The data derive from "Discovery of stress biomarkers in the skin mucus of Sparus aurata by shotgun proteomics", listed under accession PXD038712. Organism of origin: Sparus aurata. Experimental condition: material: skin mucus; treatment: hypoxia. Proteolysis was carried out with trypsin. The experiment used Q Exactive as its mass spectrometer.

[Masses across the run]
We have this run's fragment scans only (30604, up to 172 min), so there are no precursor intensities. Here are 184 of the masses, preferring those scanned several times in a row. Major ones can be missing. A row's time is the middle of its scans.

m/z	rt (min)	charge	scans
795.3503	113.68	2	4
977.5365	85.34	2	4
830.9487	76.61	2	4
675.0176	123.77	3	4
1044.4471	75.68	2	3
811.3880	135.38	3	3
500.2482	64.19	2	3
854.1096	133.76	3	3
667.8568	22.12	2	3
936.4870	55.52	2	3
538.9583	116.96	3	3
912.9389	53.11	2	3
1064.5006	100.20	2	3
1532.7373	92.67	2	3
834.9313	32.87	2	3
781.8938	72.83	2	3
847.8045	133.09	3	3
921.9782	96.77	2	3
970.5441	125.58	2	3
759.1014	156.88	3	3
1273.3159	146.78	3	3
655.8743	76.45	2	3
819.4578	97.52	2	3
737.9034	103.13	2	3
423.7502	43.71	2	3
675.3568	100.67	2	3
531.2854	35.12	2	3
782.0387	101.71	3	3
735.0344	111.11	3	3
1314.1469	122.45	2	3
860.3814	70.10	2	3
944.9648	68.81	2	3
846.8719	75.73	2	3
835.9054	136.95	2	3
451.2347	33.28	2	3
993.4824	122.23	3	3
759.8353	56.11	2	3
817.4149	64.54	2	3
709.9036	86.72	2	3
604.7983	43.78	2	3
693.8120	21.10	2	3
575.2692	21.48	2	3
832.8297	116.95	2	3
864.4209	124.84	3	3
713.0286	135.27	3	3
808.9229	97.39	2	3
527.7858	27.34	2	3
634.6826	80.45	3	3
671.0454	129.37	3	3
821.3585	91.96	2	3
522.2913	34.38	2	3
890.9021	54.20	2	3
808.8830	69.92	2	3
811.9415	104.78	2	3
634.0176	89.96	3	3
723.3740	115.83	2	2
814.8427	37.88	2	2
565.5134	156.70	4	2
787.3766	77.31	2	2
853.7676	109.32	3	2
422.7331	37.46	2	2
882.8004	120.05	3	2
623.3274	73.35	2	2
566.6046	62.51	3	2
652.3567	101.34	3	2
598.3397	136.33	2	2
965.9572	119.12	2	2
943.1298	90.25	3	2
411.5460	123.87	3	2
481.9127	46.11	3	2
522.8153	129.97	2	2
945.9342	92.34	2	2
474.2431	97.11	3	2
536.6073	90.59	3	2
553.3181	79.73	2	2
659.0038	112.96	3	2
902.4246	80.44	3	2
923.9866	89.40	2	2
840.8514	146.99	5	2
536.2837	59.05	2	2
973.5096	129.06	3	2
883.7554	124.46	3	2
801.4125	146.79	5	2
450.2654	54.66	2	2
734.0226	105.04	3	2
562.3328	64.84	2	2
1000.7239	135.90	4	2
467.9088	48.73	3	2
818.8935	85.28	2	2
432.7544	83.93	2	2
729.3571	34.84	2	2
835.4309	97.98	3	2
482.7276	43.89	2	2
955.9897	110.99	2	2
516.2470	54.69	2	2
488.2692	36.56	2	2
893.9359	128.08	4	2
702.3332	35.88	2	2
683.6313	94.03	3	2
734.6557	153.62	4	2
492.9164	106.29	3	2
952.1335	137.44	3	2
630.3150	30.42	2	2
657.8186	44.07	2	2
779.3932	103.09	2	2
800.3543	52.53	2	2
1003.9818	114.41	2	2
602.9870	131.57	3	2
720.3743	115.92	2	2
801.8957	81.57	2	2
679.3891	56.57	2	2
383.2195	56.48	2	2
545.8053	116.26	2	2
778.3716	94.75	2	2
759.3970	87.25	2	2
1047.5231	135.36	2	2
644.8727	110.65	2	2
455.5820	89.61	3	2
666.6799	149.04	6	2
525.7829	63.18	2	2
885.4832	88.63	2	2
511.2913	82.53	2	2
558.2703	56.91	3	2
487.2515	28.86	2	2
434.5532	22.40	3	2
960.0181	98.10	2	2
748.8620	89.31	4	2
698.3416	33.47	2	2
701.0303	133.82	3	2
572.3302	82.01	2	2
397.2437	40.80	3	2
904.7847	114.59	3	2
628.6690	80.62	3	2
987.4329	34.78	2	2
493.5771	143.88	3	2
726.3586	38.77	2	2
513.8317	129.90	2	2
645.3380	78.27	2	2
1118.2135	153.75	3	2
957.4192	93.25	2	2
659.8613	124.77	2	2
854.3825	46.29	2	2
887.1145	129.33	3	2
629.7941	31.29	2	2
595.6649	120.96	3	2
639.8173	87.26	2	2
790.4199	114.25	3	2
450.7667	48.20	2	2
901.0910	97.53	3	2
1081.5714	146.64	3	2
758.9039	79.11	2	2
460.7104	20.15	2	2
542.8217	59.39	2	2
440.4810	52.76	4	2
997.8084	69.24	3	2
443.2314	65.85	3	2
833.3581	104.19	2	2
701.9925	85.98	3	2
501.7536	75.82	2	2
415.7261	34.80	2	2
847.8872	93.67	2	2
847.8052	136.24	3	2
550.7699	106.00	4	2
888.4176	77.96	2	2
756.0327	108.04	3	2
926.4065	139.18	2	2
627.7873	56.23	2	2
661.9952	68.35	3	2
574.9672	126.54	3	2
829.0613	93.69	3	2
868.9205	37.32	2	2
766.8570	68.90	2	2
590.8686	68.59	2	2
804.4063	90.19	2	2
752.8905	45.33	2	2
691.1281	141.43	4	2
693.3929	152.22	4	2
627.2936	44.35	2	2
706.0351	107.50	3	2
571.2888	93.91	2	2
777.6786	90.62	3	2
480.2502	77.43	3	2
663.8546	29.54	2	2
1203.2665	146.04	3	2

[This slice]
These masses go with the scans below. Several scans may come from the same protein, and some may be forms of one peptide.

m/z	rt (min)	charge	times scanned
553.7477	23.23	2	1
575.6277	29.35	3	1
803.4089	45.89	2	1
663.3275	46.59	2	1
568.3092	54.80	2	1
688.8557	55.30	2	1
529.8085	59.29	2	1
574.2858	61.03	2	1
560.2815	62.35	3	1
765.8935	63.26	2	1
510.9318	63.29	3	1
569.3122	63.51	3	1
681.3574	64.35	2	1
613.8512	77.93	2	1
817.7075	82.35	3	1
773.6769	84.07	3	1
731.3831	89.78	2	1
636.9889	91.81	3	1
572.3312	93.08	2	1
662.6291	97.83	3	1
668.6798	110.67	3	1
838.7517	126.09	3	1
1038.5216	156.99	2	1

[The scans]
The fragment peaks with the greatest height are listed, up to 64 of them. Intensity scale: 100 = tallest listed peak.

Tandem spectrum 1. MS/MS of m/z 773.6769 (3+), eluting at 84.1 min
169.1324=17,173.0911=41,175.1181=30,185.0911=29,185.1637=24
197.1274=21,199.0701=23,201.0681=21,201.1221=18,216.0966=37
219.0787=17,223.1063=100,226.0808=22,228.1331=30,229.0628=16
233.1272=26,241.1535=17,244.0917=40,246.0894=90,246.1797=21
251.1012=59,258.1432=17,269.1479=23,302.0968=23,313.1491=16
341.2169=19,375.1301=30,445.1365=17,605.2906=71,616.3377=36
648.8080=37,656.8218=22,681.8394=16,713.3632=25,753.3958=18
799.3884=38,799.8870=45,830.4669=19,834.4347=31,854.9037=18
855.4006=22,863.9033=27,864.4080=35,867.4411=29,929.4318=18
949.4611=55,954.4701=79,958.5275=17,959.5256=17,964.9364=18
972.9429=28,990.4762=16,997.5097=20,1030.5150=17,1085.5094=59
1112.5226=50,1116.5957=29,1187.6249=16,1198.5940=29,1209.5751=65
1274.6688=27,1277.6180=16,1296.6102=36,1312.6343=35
Putative peptide: MNESMEGDINLMSNHGNQGLK, probability 0.99
Peaks accounted for:
229.0628,b2-NH3
246.0894,b2
302.0968,int. EGD
341.2169,int. INL
375.1301,b3
445.1365,b4-NH3
616.3377,y6
656.8218,y12^2
713.3632,y13^2
753.3958,y7
799.3884,y15^2
799.8870,y15^2 13C
854.9037,y16-H2O^2
855.4006,y16-NH3^2
863.9033,y16^2
864.4080,y16^2 13C
867.4411,y8
929.4318,y17^2
954.4701,y9
972.9429,y18^2
1085.5094,y10
1198.5940,y11
1312.6343,y12

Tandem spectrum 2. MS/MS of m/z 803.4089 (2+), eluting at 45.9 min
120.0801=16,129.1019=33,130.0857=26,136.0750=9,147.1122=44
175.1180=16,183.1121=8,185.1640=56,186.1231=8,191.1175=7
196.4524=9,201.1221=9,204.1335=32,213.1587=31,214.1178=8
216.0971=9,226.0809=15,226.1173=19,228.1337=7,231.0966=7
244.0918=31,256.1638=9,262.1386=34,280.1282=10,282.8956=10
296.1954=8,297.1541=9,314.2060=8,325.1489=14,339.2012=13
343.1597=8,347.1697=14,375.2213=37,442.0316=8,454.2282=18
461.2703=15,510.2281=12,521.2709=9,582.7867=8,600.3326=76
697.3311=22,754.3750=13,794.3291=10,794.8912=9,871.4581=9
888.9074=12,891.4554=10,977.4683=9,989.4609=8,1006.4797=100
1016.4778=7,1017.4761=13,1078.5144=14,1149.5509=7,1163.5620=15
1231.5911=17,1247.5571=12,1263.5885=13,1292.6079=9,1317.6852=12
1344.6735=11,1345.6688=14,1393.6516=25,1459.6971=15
Putative peptide: VLTEYERDPQLDK, probability 0.99
Peaks accounted for:
129.1019,y1-H2O
130.0857,y1-NH3
136.0750,Imm-Y
147.1122,y1
185.1640,a2
213.1587,b2
226.1173,int. PQ
231.0966,int. TE
262.1386,y2
296.1954,b3-H2O
314.2060,b3
339.2012,int. PQL
375.2213,y3
454.2282,int. DPQL
600.3326,y5
697.3311,y11^2
794.8912,precursor-NH3^2
871.4581,y7
891.4554,b7
989.4609,b8-NH3
1006.4797,b8
1163.5620,y9
1231.5911,b10
1292.6079,y10
1344.6735,b11
1345.6688,b11 13C
1393.6516,y11
1459.6971,b12
Probably mixed in: ENVNATENC[+57.0215]ISAVGK/2 at m/z 803.38, with y2 204.1335, b2 244.0918, b3 343.1597, y5 461.2703, y9 977.4683, y10 1078.5144, y11 1149.5509, y12 1263.5885

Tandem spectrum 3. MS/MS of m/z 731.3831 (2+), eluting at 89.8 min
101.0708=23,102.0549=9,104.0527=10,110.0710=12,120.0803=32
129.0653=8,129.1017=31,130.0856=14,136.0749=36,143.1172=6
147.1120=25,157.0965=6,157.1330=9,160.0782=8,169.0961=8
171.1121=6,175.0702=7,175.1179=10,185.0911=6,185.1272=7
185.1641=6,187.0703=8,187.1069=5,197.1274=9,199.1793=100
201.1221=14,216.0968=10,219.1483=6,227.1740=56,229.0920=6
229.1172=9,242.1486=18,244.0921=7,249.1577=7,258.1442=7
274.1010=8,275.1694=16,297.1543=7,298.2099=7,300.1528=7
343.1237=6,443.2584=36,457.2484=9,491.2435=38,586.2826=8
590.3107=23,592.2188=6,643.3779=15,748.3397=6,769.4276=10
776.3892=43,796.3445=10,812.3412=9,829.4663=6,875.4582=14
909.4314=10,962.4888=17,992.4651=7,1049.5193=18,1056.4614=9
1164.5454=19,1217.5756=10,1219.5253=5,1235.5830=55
Putative peptide: LLADSSVWVSEGAK, probability 0.99
Peaks accounted for:
101.0708,int. GA-CO
102.0549,Imm-E
129.0653,int. GA
129.1017,y1-H2O
130.0856,y1-NH3
147.1120,y1
157.1330,int. LA-CO
169.0961,int. SV-H2O
175.0702,int. SS
185.1272,int. LA
187.0703,int. AD
187.1069,int. SV
199.1793,a2
201.1221,y2-NH3
227.1740,b2
258.1442,y3-NH3
274.1010,int. ADS
275.1694,y3
298.2099,b3
300.1528,int. LAD
491.2435,y5
590.3107,y6
776.3892,y7
875.4582,y8
962.4888,y9
1049.5193,y10
1164.5454,y11
1217.5756,y12-H2O
1235.5830,y12

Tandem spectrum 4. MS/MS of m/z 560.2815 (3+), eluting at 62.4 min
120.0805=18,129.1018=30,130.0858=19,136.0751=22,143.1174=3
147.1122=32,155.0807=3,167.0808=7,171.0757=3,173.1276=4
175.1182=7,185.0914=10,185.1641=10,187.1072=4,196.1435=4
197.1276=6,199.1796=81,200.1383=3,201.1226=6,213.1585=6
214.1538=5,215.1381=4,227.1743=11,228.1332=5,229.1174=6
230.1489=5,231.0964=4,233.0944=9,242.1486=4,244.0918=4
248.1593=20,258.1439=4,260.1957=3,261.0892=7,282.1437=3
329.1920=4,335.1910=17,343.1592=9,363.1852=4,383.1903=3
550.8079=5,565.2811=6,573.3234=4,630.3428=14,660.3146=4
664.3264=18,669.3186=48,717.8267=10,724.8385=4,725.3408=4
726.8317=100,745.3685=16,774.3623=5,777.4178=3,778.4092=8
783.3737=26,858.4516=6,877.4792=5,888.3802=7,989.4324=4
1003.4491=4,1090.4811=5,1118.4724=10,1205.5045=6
Putative peptide: LIDGLREGMETESTK, probability 0.99
Peaks accounted for:
129.1018,y1-H2O
130.0858,y1-NH3
147.1122,y1
199.1796,a2
201.1226,int. ID-CO
227.1743,b2
229.1174,int. ID
230.1489,y2-H2O
231.0964,int. ET
233.0944,int. ME-CO
248.1593,y2
261.0892,int. ME
335.1910,y3
565.2811,y5
660.3146,y12-H2O^2
669.3186,y12^2
717.8267,y13-H2O^2
726.8317,y13^2
774.3623,y14-H2O^2
783.3737,y14^2

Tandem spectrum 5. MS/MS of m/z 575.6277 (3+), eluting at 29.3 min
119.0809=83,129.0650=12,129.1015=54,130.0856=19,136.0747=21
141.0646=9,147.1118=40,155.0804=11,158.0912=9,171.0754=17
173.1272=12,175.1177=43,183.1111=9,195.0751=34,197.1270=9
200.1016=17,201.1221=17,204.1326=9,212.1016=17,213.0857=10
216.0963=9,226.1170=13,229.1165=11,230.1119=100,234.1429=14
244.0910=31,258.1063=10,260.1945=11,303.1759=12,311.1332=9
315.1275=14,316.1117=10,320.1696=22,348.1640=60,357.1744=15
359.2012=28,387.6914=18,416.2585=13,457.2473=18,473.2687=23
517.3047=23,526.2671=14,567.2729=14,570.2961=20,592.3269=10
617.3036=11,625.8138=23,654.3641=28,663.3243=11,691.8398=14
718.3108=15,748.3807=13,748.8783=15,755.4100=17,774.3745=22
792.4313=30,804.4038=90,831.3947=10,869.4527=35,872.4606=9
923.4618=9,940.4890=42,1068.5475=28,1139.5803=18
Putative peptide: TQLDQAQANTHTLQR, probability 0.99
Peaks accounted for:
158.0912,y1-NH3
175.1177,y1
212.1016,b2-H2O
213.0857,b2-NH3
230.1119,b2
303.1759,y2
315.1275,int. DQA
357.1744,int. QLD
416.2585,y3
517.3047,y4
526.2671,y9-NH3^2
570.2961,y10^2
625.8138,y11-NH3^2
654.3641,y5
691.8398,y12^2
748.3807,y13^2
748.8783,y13^2 13C
755.4100,y6
869.4527,y7
923.4618,y8-NH3
940.4890,y8
1068.5475,y9
1139.5803,y10

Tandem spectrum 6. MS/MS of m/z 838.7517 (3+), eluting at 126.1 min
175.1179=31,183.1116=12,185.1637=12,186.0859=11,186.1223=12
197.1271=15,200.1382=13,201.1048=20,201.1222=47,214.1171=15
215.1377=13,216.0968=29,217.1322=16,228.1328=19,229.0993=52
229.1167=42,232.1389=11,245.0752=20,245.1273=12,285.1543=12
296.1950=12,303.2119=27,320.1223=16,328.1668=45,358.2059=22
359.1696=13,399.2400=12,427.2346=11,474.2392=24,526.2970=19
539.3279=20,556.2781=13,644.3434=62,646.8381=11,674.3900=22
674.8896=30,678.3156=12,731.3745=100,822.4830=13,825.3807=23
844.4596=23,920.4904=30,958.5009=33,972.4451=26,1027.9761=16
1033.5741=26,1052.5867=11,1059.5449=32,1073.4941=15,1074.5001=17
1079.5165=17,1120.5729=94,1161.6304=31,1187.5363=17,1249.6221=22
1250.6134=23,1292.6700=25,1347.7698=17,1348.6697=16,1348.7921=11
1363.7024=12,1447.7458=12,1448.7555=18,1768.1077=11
Putative peptide: SSYTNLDTNLSGSLTNLSGLNANR with an M+2 precursor, probability 0.85
Peaks accounted for:
175.1179,y1
285.1543,int. GLN
320.1223,b3-H2O
474.2392,y4
644.3434,y6
731.3745,y7
844.4596,y8
958.5009,y9
1059.5449,y10

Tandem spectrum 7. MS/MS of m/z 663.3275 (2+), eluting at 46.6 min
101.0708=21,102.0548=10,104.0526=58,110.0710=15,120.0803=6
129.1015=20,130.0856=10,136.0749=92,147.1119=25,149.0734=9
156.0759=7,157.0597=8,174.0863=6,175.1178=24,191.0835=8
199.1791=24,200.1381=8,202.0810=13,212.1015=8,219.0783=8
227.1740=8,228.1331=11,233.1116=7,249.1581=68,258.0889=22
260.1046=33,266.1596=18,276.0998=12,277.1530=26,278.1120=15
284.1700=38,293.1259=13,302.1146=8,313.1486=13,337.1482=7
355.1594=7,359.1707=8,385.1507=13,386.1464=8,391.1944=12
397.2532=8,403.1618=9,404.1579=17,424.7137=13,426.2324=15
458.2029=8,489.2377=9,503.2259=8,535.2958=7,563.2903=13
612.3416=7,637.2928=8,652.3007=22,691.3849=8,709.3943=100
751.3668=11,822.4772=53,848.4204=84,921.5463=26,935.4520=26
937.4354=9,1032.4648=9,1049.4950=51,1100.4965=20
Putative peptide: LYNSPVYNAER, probability 0.99
Peaks accounted for:
102.0548,Imm-E
136.0749,Imm-Y
175.1178,y1
249.1581,a2
277.1530,b2
391.1944,b3
424.7137,y7^2
489.2377,y4
652.3007,y5
751.3668,y6
848.4204,y7
935.4520,y8
1032.4648,y9-NH3
1049.4950,y9

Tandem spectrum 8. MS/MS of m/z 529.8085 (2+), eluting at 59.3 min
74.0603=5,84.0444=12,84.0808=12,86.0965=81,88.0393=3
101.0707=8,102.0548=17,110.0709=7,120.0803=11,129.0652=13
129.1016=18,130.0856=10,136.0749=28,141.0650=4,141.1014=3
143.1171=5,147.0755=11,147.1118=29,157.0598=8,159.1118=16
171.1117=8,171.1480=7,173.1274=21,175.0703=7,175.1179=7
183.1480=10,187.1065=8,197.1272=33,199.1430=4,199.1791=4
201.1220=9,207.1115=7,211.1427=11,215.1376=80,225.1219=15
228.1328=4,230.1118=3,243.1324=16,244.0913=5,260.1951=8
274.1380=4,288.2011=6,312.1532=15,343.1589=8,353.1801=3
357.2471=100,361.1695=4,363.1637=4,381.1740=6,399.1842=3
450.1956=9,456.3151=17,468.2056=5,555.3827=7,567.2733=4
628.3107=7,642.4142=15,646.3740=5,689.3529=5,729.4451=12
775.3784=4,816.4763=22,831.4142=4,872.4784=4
Putative peptide: ELSSSVVPLK, probability 0.99
Peaks accounted for:
84.0444,Imm-E-H2O
84.0808,Imm-K-NH3
86.0965,Imm-L/I
102.0548,a1
129.1016,y1-H2O
130.0856,y1-NH3
147.0755,int. SS-CO
147.1118,y1
157.0598,int. SS-H2O
159.1118,int. SV-CO
171.1480,int. VV-CO
173.1274,int. LS-CO
175.0703,int. SS
183.1480,int. PL-CO
187.1065,int. SV
197.1272,int. VP
199.1430,int. VV
201.1220,int. LS
211.1427,int. PL
215.1376,a2
225.1219,b2-H2O
243.1324,b2
260.1951,y2
274.1380,int. SSV
312.1532,b3-H2O
357.2471,y3
361.1695,int. SSSV
399.1842,b4-H2O
456.3151,y4
555.3827,y5
642.4142,y6
729.4451,y7
816.4763,y8

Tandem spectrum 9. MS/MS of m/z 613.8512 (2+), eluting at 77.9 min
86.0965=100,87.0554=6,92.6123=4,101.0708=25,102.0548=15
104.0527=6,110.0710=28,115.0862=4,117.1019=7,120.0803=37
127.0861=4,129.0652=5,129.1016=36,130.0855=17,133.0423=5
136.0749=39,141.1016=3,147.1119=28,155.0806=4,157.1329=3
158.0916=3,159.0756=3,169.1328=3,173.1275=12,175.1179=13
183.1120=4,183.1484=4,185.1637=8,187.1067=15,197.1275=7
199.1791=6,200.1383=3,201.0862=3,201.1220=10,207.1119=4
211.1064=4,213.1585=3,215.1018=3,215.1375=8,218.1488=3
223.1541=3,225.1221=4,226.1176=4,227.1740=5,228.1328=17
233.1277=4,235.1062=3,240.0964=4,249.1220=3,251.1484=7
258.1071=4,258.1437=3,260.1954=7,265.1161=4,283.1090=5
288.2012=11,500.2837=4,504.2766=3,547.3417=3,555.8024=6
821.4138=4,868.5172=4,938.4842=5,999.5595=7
Putative peptide: VQMAHISSLIK, probability 0.99
Peaks accounted for:
86.0965,Imm-L/I
101.0708,Imm-Q
104.0527,Imm-M
110.0710,Imm-H
129.1016,y1-H2O
130.0855,y1-NH3
147.1119,y1
200.1383,a2
211.1064,b2-NH3
228.1328,b2
260.1954,y2
500.2837,y9^2
547.3417,y5
555.8024,y10-NH3^2
868.5172,y8
999.5595,y9

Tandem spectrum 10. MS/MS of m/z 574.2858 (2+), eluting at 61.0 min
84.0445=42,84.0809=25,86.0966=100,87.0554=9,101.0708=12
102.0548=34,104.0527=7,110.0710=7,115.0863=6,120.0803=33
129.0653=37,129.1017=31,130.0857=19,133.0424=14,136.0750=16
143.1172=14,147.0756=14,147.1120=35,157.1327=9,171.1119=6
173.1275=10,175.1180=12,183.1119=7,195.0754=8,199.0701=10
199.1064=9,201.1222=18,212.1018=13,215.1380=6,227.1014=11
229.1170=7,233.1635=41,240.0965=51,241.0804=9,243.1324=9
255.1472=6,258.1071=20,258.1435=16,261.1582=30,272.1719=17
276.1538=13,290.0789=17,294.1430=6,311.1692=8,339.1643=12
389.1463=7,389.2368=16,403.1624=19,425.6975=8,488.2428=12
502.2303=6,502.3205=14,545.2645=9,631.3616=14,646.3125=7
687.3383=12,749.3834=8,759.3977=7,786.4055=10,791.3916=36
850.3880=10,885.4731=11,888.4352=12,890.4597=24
Putative peptide: EQVC[+57.0215]ELLEK, probability 0.99
Peaks accounted for:
84.0445,Imm-E-H2O
84.0809,Imm-K-NH3
86.0966,Imm-L/I
101.0708,Imm-Q
102.0548,a1
129.1017,y1-H2O
130.0857,y1-NH3
133.0424,Imm-C(cam)
147.1120,y1
240.0965,b2-H2O
241.0804,b2-NH3
258.1071,b2
258.1435,y2-H2O
276.1538,y2
339.1643,b3-H2O
389.1463,int. VC[+57.0215]E
389.2368,y3
403.1624,int. C[+57.0215]EL
502.2303,int. VC[+57.0215]EL
502.3205,y4
631.3616,y5
791.3916,y6
890.4597,y7

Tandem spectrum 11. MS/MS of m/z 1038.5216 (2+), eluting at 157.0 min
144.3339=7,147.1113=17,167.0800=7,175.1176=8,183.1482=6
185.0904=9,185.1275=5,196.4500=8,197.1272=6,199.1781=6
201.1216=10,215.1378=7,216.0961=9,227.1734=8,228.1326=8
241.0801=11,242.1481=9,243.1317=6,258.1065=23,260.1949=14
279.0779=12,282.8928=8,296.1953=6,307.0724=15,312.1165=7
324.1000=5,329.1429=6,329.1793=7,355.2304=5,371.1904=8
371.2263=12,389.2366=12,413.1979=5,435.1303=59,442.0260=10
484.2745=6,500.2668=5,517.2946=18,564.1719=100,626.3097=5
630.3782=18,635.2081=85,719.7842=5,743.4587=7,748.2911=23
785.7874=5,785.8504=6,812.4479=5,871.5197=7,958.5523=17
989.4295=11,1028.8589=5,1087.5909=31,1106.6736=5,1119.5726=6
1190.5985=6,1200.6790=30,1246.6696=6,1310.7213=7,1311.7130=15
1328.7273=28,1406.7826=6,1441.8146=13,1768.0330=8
Putative peptide: C[+39.9949]YQEALQLESQLLQELK, probability 0.75
Peaks accounted for:
147.1113,y1
185.1275,int. AL
199.1781,int. LL-CO
215.1378,int. LE-CO
216.0961,int. SQ
227.1734,int. LL
242.1481,int. LQ
243.1317,int. LE
258.1065,int. QE
260.1949,y2
279.0779,a2
307.0724,b2
329.1429,int. QEA
329.1793,int. SQL
355.2304,int. LQL
371.1904,int. QLE
371.2263,y3-H2O
389.2366,y3
435.1303,b3
484.2745,int. LQLE
500.2668,y4-NH3
517.2946,y4
564.1719,b4
630.3782,y5
635.2081,b5
743.4587,y6
748.2911,b6
812.4479,y14-H2O^2
871.5197,y7
958.5523,y8
989.4295,b8
1087.5909,y9
1200.6790,y10
1310.7213,y11-H2O
1311.7130,y11-NH3
1328.7273,y11
1441.8146,y12

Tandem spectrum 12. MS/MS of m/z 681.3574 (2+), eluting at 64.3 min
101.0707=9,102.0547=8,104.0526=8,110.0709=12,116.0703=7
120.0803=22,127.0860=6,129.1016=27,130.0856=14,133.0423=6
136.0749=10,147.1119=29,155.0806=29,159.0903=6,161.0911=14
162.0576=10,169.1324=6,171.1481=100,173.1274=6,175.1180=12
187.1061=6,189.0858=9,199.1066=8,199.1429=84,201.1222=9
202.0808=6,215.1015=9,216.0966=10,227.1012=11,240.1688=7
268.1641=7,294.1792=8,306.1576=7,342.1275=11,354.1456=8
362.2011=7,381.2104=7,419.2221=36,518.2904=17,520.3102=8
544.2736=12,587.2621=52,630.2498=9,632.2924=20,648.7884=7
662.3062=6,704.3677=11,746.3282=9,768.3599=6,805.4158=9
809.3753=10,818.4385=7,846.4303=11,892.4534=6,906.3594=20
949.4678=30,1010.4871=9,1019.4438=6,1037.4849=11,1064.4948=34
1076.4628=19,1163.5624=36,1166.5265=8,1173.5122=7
Putative peptide: VVVDGSTWVGSGAK, probability 0.99
Peaks accounted for:
129.1016,y1-H2O
130.0856,y1-NH3
147.1119,y1
159.0903,Imm-W
161.0911,int. ST-CO
171.1481,a2
187.1061,int. VD-CO
189.0858,int. ST
199.1429,b2
201.1222,y2-NH3
202.0808,int. GSG
215.1015,int. VD
216.0966,int. SGA
362.2011,y4
419.2221,y5
518.2904,y6
704.3677,y7
805.4158,y8
892.4534,y9
949.4678,y10
1064.4948,y11
1163.5624,y12

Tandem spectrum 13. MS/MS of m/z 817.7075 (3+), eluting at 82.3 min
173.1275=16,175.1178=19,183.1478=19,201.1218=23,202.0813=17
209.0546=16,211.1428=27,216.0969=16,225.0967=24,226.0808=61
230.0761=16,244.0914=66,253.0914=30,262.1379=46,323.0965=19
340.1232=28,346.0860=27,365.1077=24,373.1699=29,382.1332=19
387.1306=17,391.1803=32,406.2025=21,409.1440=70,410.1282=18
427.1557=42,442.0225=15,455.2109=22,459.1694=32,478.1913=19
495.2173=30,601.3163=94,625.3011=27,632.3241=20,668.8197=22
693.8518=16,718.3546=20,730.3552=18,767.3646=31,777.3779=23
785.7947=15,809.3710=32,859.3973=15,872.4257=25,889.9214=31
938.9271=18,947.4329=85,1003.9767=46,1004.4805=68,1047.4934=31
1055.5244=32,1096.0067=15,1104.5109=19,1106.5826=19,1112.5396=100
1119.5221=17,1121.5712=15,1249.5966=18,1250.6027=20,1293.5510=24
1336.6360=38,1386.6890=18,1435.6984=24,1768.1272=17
Putative peptide: ENNSLDDDIVSHGPVEEPIEDK, probability 0.99
Peaks accounted for:
173.1275,int. SL-CO
183.1478,int. PI-CO
201.1218,int. SL
202.0813,int. NS
211.1428,int. PI
216.0969,a2
225.0967,int. SH
226.0808,b2-H2O
244.0914,b2
262.1379,y2
340.1232,b3-H2O
346.0860,int. DDD
373.1699,y3-H2O
391.1803,y3
427.1557,b4-H2O
455.2109,int. PVEE
459.1694,int. LDDD
601.3163,y5
625.3011,y11^2
668.8197,y12^2
718.3546,y13^2
730.3552,y6
859.3973,y7
889.9214,y16^2
938.9271,y17-NH3^2
947.4329,y17^2
1003.9767,y18^2
1004.4805,y18^2 13C
1047.4934,y19^2
1055.5244,y9
1096.0067,y20-NH3^2
1104.5109,y20^2
1112.5396,y10
1249.5966,y11
1250.6027,y11 13C
1336.6360,y12
1435.6984,y13

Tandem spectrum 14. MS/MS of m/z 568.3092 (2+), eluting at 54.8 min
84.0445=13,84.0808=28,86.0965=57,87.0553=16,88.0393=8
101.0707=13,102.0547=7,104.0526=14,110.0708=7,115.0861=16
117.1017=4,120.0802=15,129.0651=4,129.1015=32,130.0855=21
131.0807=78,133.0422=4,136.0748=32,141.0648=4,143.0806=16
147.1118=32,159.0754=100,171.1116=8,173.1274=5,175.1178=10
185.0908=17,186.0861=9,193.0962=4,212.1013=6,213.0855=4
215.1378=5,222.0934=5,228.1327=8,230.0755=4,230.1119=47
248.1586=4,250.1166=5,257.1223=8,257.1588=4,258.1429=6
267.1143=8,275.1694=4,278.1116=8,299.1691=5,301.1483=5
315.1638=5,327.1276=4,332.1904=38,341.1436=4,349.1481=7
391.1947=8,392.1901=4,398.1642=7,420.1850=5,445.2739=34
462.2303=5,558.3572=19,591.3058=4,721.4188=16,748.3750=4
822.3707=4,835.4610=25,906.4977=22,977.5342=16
Putative peptide: SAAANYILGQK, probability 0.99
Peaks accounted for:
84.0445,Imm-Q-NH3
84.0808,Imm-K-NH3
86.0965,Imm-L/I
87.0553,Imm-N
101.0707,Imm-Q
115.0861,int. AA-CO
129.1015,y1-H2O
130.0855,y1-NH3
131.0807,a2
136.0748,Imm-Y
141.0648,b2-H2O
143.0806,int. AA
147.1118,y1
159.0754,b2
171.1116,int. LG
186.0861,int. AN
212.1013,b3-H2O
230.1119,b3
250.1166,int. NY-CO
257.1223,int. AAN
257.1588,y2-H2O
258.1429,y2-NH3
275.1694,y2
278.1116,int. NY
299.1691,int. LGQ
301.1483,b4
315.1638,y3-NH3
332.1904,y3
349.1481,int. ANY
391.1947,int. NYI
398.1642,b5-NH3
420.1850,int. AANY
445.2739,y4
462.2303,int. ANYI
558.3572,y5
721.4188,y6
835.4610,y7
906.4977,y8
977.5342,y9

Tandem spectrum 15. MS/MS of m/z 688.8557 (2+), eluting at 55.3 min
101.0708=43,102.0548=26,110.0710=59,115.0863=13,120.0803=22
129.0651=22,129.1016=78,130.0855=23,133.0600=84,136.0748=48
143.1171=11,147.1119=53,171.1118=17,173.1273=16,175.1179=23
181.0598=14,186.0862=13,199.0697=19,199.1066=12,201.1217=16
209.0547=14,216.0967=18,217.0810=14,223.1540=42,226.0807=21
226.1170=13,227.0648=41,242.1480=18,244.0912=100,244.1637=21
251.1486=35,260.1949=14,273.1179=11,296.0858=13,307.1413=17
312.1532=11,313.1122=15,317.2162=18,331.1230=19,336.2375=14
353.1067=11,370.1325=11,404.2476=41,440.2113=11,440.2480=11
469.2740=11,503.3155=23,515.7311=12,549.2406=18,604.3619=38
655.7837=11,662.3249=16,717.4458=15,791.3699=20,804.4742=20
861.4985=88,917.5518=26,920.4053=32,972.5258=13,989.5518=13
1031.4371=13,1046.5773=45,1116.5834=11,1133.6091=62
Putative peptide: DQSGQGSLTVSGLK, probability 0.99
Peaks accounted for:
101.0708,Imm-Q
129.1016,y1-H2O
130.0855,y1-NH3
143.1171,int. GL-CO
147.1119,y1
171.1118,int. GL
173.1273,int. SL-CO
186.0862,int. GQ
201.1217,int. SL
216.0967,a2
226.0807,b2-H2O
227.0648,b2-NH3
244.0912,b2
260.1949,y2
273.1179,int. QSG
313.1122,b3-H2O
317.2162,y3
331.1230,b3
370.1325,b4-H2O
404.2476,y4
503.3155,y5
604.3619,y6
717.4458,y7
804.4742,y8
861.4985,y9
972.5258,y10-NH3
989.5518,y10
1046.5773,y11
1116.5834,y12-NH3
1133.6091,y12

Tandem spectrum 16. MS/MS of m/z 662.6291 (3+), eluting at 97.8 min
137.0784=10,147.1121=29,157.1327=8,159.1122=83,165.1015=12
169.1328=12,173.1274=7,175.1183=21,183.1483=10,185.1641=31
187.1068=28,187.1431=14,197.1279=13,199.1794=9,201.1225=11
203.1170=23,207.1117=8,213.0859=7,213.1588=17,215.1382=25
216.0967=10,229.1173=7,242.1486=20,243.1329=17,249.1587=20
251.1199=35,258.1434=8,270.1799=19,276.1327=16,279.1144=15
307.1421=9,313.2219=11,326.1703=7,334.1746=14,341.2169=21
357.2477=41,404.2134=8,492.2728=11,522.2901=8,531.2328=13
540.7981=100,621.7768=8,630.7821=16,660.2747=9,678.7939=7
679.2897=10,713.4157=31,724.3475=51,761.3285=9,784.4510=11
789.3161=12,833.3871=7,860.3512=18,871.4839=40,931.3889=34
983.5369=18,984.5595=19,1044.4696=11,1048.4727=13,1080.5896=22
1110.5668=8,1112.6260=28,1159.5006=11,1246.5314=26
Putative peptide: SVFMFQSDIAAEESHC[+57.0215]K, probability 0.99
Peaks accounted for:
147.1121,y1
159.1122,a2
187.1068,b2
307.1421,y2
334.1746,b3
531.2328,y4
660.2747,y5
678.7939,y12-H2O^2
679.2897,y12-NH3^2
761.3285,y13^2
789.3161,y6
860.3512,y7
931.3889,y8
1044.4696,y9
1159.5006,y10
1246.5314,y11
Probably mixed in: VLGAISAPDLIQK/2 at m/z 662.90, with b2 213.1588, b3 270.1799, b4 341.2169, y6 713.4157, y7 784.4510, y8 871.4839, y11 1112.6260

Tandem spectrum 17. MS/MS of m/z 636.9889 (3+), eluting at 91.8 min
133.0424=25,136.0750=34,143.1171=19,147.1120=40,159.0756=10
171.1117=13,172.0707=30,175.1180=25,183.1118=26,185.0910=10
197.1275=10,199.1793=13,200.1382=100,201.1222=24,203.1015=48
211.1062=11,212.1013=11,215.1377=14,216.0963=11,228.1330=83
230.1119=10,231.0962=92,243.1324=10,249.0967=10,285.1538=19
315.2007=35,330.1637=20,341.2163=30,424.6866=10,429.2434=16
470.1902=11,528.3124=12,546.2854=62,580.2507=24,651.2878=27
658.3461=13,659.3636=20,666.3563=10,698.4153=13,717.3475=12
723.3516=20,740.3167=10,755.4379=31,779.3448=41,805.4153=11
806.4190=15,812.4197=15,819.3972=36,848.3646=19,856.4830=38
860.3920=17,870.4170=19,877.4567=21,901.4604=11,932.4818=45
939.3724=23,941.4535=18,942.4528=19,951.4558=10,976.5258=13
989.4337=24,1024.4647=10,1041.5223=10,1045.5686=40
Putative peptide: RYMEAQC[+57.0215]LTGGLVNPAK with an M+1 precursor, probability 0.99
Peaks accounted for:
133.0424,Imm-C(cam)
136.0750,Imm-Y
147.1120,y1
200.1382,y2-H2O
201.1222,y2-NH3
216.0963,int. TGG
228.1330,int. GGL
315.2007,y3
429.2434,y4
470.1902,b7^2
528.3124,y5
580.2507,b4
651.2878,b5
698.4153,y7
755.4379,y8
779.3448,b6
856.4830,y9
939.3724,b7

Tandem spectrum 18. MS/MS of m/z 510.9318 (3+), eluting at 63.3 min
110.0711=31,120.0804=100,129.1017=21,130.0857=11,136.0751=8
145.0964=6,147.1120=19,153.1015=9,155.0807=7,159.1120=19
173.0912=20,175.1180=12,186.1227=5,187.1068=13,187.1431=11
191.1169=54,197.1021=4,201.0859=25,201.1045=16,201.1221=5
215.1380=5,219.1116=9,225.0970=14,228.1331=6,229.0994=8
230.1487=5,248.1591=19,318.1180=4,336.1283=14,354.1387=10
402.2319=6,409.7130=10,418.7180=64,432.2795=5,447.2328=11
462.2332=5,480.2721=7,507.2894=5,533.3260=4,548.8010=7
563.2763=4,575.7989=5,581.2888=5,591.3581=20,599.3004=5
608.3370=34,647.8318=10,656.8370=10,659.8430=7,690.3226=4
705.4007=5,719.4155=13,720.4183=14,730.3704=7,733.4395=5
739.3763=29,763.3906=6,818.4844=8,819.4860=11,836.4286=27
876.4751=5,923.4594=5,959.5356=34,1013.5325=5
Putative peptide: AFESHPESLTAITK, probability 0.99
Peaks accounted for:
110.0711,Imm-H
120.0804,Imm-F
129.1017,y1-H2O
130.0857,y1-NH3
147.1120,y1
191.1169,a2
219.1116,b2
230.1487,y2-H2O
248.1591,y2
336.1283,int. ESH-H2O
354.1387,int. ESH
432.2795,y4
480.2721,y9^2
533.3260,y5
548.8010,y10^2
599.3004,int. PESLTA
647.8318,y12-H2O^2
656.8370,y12^2
730.3704,y13^2
733.4395,y7
959.5356,y9

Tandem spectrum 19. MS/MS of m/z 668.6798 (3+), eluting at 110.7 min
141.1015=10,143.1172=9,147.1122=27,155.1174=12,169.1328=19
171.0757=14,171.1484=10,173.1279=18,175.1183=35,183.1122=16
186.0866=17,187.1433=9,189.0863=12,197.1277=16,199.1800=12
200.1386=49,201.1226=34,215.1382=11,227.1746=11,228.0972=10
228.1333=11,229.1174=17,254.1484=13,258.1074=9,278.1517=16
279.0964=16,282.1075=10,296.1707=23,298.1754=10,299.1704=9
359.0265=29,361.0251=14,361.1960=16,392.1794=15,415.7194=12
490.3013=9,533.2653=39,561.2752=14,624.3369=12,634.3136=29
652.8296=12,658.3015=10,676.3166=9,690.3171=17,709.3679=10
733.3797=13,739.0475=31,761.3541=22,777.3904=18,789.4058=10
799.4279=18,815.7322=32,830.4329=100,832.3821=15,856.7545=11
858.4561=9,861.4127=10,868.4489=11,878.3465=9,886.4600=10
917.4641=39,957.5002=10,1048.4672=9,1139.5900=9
Putative peptide: TSSADTILGQLSPVTPSSSR, probability 0.90
Peaks accounted for:
171.0757,b2-H2O
175.1183,y1
189.0863,b2
258.1074,b3-H2O
298.1754,int. LSP
299.1704,int. LGQ
415.7194,y8^2
533.2653,y5
634.3136,y6
658.3015,b7-H2O
676.3166,b7
733.3797,y7
830.4329,y8
917.4641,y9
Probably mixed in: TRLEALDSASEAAEAEWR/3 at m/z 668.99, with y2 361.1960, y4 561.2752, y5 690.3171, y6 761.3541, b7 799.4279, b8 886.4600, b9 957.5002, y9 1048.4672

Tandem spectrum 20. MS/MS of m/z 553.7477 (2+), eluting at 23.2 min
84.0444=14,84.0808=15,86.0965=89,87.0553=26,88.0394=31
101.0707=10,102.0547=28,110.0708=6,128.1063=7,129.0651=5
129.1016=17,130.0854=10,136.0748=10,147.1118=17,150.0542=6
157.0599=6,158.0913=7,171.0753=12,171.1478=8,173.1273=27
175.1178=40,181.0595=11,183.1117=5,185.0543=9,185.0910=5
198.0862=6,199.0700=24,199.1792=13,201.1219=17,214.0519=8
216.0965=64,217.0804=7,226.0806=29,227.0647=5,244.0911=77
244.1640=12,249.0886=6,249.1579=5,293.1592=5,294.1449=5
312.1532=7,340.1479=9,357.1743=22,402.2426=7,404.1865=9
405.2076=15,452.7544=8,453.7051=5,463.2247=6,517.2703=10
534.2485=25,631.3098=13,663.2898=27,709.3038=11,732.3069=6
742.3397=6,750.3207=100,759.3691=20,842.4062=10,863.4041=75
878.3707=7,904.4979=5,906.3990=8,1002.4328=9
Putative peptide: NELSEETER, probability 0.90
Peaks accounted for:
84.0444,Imm-E-H2O
86.0965,Imm-L/I
87.0553,a1
102.0547,Imm-E
158.0913,y1-NH3
175.1178,y1
199.0700,int. SE-H2O
216.0965,a2
217.0804,int. SE
226.0806,b2-H2O
227.0647,b2-NH3
244.0911,b2
340.1479,b3-NH3
357.1743,b3
405.2076,y3
534.2485,y4
663.2898,y5
732.3069,y6-H2O
750.3207,y6
863.4041,y7
Probably mixed in: VTM[+15.9949]QNLNDR/2 at m/z 553.77, with b2 201.1219, y3 404.1865, y4 517.2703, y5 631.3098, y6 759.3691, y7 906.3990

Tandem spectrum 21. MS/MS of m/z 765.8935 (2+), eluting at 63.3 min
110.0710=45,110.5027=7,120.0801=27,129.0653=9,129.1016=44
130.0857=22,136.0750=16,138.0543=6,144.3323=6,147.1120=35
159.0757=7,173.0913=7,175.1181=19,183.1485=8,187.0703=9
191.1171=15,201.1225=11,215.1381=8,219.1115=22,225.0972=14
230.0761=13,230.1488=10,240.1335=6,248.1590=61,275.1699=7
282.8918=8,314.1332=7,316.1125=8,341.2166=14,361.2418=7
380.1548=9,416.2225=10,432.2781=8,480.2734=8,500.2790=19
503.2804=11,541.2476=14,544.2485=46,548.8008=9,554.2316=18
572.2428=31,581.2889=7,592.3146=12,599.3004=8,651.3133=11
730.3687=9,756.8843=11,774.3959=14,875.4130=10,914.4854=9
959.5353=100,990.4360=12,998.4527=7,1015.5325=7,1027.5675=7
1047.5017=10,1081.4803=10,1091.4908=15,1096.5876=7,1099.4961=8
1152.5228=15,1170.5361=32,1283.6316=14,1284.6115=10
The same neutral mass as scan 18, at another charge and at about the same time. The peaks in common include scan 18's b2, y1, y2, y4, y9, y9^2, y10^2 and y13^2.
Putative peptide: AFESHPESLTAITK, probability 0.99
Peaks accounted for:
110.0710,Imm-H
120.0801,Imm-F
129.1016,y1-H2O
130.0857,y1-NH3
147.1120,y1
173.0913,int. TA
191.1171,a2
201.1225,int. SL
215.1381,int. LT
219.1115,b2
225.0972,int. SH
230.1488,y2-H2O
248.1590,y2
314.1332,int. PES
361.2418,y3
432.2781,y4
480.2734,y9^2
541.2476,b10-H2O^2
544.2485,a5
548.8008,y10^2
554.2316,b5-H2O
572.2428,b5
592.3146,y11^2
599.3004,int. PESLTA
730.3687,y13^2
756.8843,precursor-H2O^2
959.5353,y9
998.4527,b9
1081.4803,b10-H2O
1096.5876,y10
1099.4961,b10
1152.5228,b11-H2O
1170.5361,b11

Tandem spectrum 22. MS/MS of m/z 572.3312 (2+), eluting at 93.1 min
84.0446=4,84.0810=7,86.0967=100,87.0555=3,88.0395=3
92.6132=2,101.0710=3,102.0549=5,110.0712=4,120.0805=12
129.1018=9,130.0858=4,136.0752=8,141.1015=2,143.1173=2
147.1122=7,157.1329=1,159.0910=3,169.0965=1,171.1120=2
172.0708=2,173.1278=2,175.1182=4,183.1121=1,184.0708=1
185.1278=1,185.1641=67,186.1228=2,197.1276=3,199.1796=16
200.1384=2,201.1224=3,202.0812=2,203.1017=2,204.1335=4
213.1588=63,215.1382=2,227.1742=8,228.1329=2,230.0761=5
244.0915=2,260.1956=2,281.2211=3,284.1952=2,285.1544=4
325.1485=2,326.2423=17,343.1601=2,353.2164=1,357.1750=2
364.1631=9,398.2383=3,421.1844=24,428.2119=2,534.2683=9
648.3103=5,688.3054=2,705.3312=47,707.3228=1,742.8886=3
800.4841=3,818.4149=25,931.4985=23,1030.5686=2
Putative peptide: LVLLGNIGC[+57.0215]GK, probability 0.99
Peaks accounted for:
84.0810,Imm-K-NH3
86.0967,Imm-L/I
87.0555,Imm-N
129.1018,y1-H2O
130.0858,y1-NH3
143.1173,int. LG-CO
147.1122,y1
171.1120,int. LG
172.0708,int. GN
185.1641,a2
186.1228,y2-H2O
199.1796,int. LL-CO
200.1384,int. NI-CO
204.1335,y2
213.1588,b2
227.1742,int. LL
228.1329,int. NI
284.1952,int. LLG
285.1544,int. LGN
326.2423,b3
364.1631,y3
398.2383,int. LLGN
421.1844,y4
534.2683,y5
648.3103,y6
688.3054,y7-NH3
705.3312,y7
818.4149,y8
931.4985,y9
1030.5686,y10

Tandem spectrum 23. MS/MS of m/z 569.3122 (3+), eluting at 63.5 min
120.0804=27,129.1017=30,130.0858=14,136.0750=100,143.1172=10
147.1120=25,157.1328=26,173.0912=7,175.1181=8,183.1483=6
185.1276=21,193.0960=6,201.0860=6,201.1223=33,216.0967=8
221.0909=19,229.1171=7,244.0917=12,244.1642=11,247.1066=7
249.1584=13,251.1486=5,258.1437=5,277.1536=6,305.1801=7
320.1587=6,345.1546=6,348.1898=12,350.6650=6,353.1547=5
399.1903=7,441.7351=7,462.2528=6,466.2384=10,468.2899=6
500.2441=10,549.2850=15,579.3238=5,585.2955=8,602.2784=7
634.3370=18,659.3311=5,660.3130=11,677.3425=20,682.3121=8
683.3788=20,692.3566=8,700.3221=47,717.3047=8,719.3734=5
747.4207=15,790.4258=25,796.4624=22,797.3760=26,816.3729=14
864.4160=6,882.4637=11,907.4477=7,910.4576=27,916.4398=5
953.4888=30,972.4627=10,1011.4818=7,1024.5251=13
Putative peptide: AELRDDPIINTHLAK, probability 0.99
Peaks accounted for:
129.1017,y1-H2O
130.0858,y1-NH3
147.1120,y1
173.0912,a2
201.0860,b2
201.1223,y2-NH3
350.6650,b6^2
353.1547,int. NTH
399.1903,b7^2
466.2384,int. INTH
468.2899,y4
500.2441,int. LRDD
585.2955,b5
682.3121,b6-H2O
683.3788,y6
700.3221,b6
796.4624,y7
797.3760,b7
882.4637,a8
910.4576,b8
Probably mixed in: GDAFITVETGK/2 at m/z 569.29, with b3 244.0917, y3 305.1801, y6 634.3370, y7 747.4207

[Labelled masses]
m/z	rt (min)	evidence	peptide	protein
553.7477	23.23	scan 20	NELSEETER	Envoplakin-like (A0A671U1Y1)
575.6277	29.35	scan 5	TQLDQAQANTHTLQR	SLMAP
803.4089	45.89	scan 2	VLTEYERDPQLDK	Envoplakin-like (A0A671U1Y1)
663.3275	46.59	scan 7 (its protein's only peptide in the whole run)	LYNSPVYNAER	Uncharacterized protein (A0A671Y5W6) (rests on one peptide)
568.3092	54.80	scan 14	SAAANYILGQK	Uncharacterized LOC115588455 (A0A671TVD5)
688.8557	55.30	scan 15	DQSGQGSLTVSGLK	Poly [ADP-ribose] polymerase (A0A671W2U7)
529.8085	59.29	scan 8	ELSSSVVPLK	Envoplakin-like (A0A671U1Y1)
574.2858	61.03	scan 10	EQVC[+57.0215]ELLEK	Uncharacterized LOC115588455 (A0A671TVD5)
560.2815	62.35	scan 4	LIDGLREGMETESTK	Envoplakin-like (A0A671U1Y1)
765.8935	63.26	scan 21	AFESHPESLTAITK	Uncharacterized LOC115588455 (A0A671TVD5)
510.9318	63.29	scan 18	AFESHPESLTAITK	Uncharacterized LOC115588455 (A0A671TVD5)
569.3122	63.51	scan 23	AELRDDPIINTHLAK	PSMD11
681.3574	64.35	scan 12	VVVDGSTWVGSGAK	Uncharacterized LOC115588455 (A0A671TVD5)
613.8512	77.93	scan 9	VQMAHISSLIK	a variant or close relative of PSMD11
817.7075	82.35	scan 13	ENNSLDDDIVSHGPVEEPIEDK	SLMAP
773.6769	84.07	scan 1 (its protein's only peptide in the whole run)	MNESMEGDINLMSNHGNQGLK	rab3db (rests on one peptide)
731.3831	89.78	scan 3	LLADSSVWVSEGAK	Uncharacterized LOC115588455 (A0A671TVD5)
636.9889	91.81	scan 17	RYMEAQC[+57.0215]LTGGLVNPAK with an M+1 precursor	Envoplakin-like (A0A671U1Y1)
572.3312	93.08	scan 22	LVLLGNIGC[+57.0215]GK	Uncharacterized LOC115588455 (A0A671TVD5)
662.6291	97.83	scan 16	SVFMFQSDIAAEESHC[+57.0215]K	Envoplakin-like (A0A671U1Y1)
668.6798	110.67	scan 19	TSSADTILGQLSPVTPSSSR	Uncharacterized LOC115588455 (A0A671TVD5)
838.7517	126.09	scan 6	SSYTNLDTNLSGSLTNLSGLNANR with an M+2 precursor	Envoplakin-like (A0A671U1Y1)
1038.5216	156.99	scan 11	C[+39.9949]YQEALQLESQLLQELK (uncertain)	a variant or close relative of PSMD11, if the peptide is right

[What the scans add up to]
- Scans 2, 4, 6, 8, 16, 17 and 20: 7 peptides of Envoplakin-like (LOC115575925, A0A671U1Y1). These scans cover residues 373-382, 902-910, 1001-1013, 1074-1090, 1460-1474, 1807-1830 and 1954-1970 of its 2057 residues.
- Scans 3, 10, 12, 14, 18, 19, 21 and 22: 7 peptides of Uncharacterized LOC115588455 (LOC115588455, A0A671TVD5). These scans cover residues 19-49, 181-189, 410-434, 708-721 and 770-783 of its 977 residues.
- Scans 5 and 13: 2 peptides of Sarcolemmal membrane-associated protein (SLMAP, A0A671XU84). These scans cover residues 391-412 and 809-823 of its 900 residues.
- Scans 9 and 23: 2 peptides of Proteasome 26S subunit, non-ATPase 11b (PSMD11, A0A671XNT5) or of its close relatives. Scan 11 may belong here too.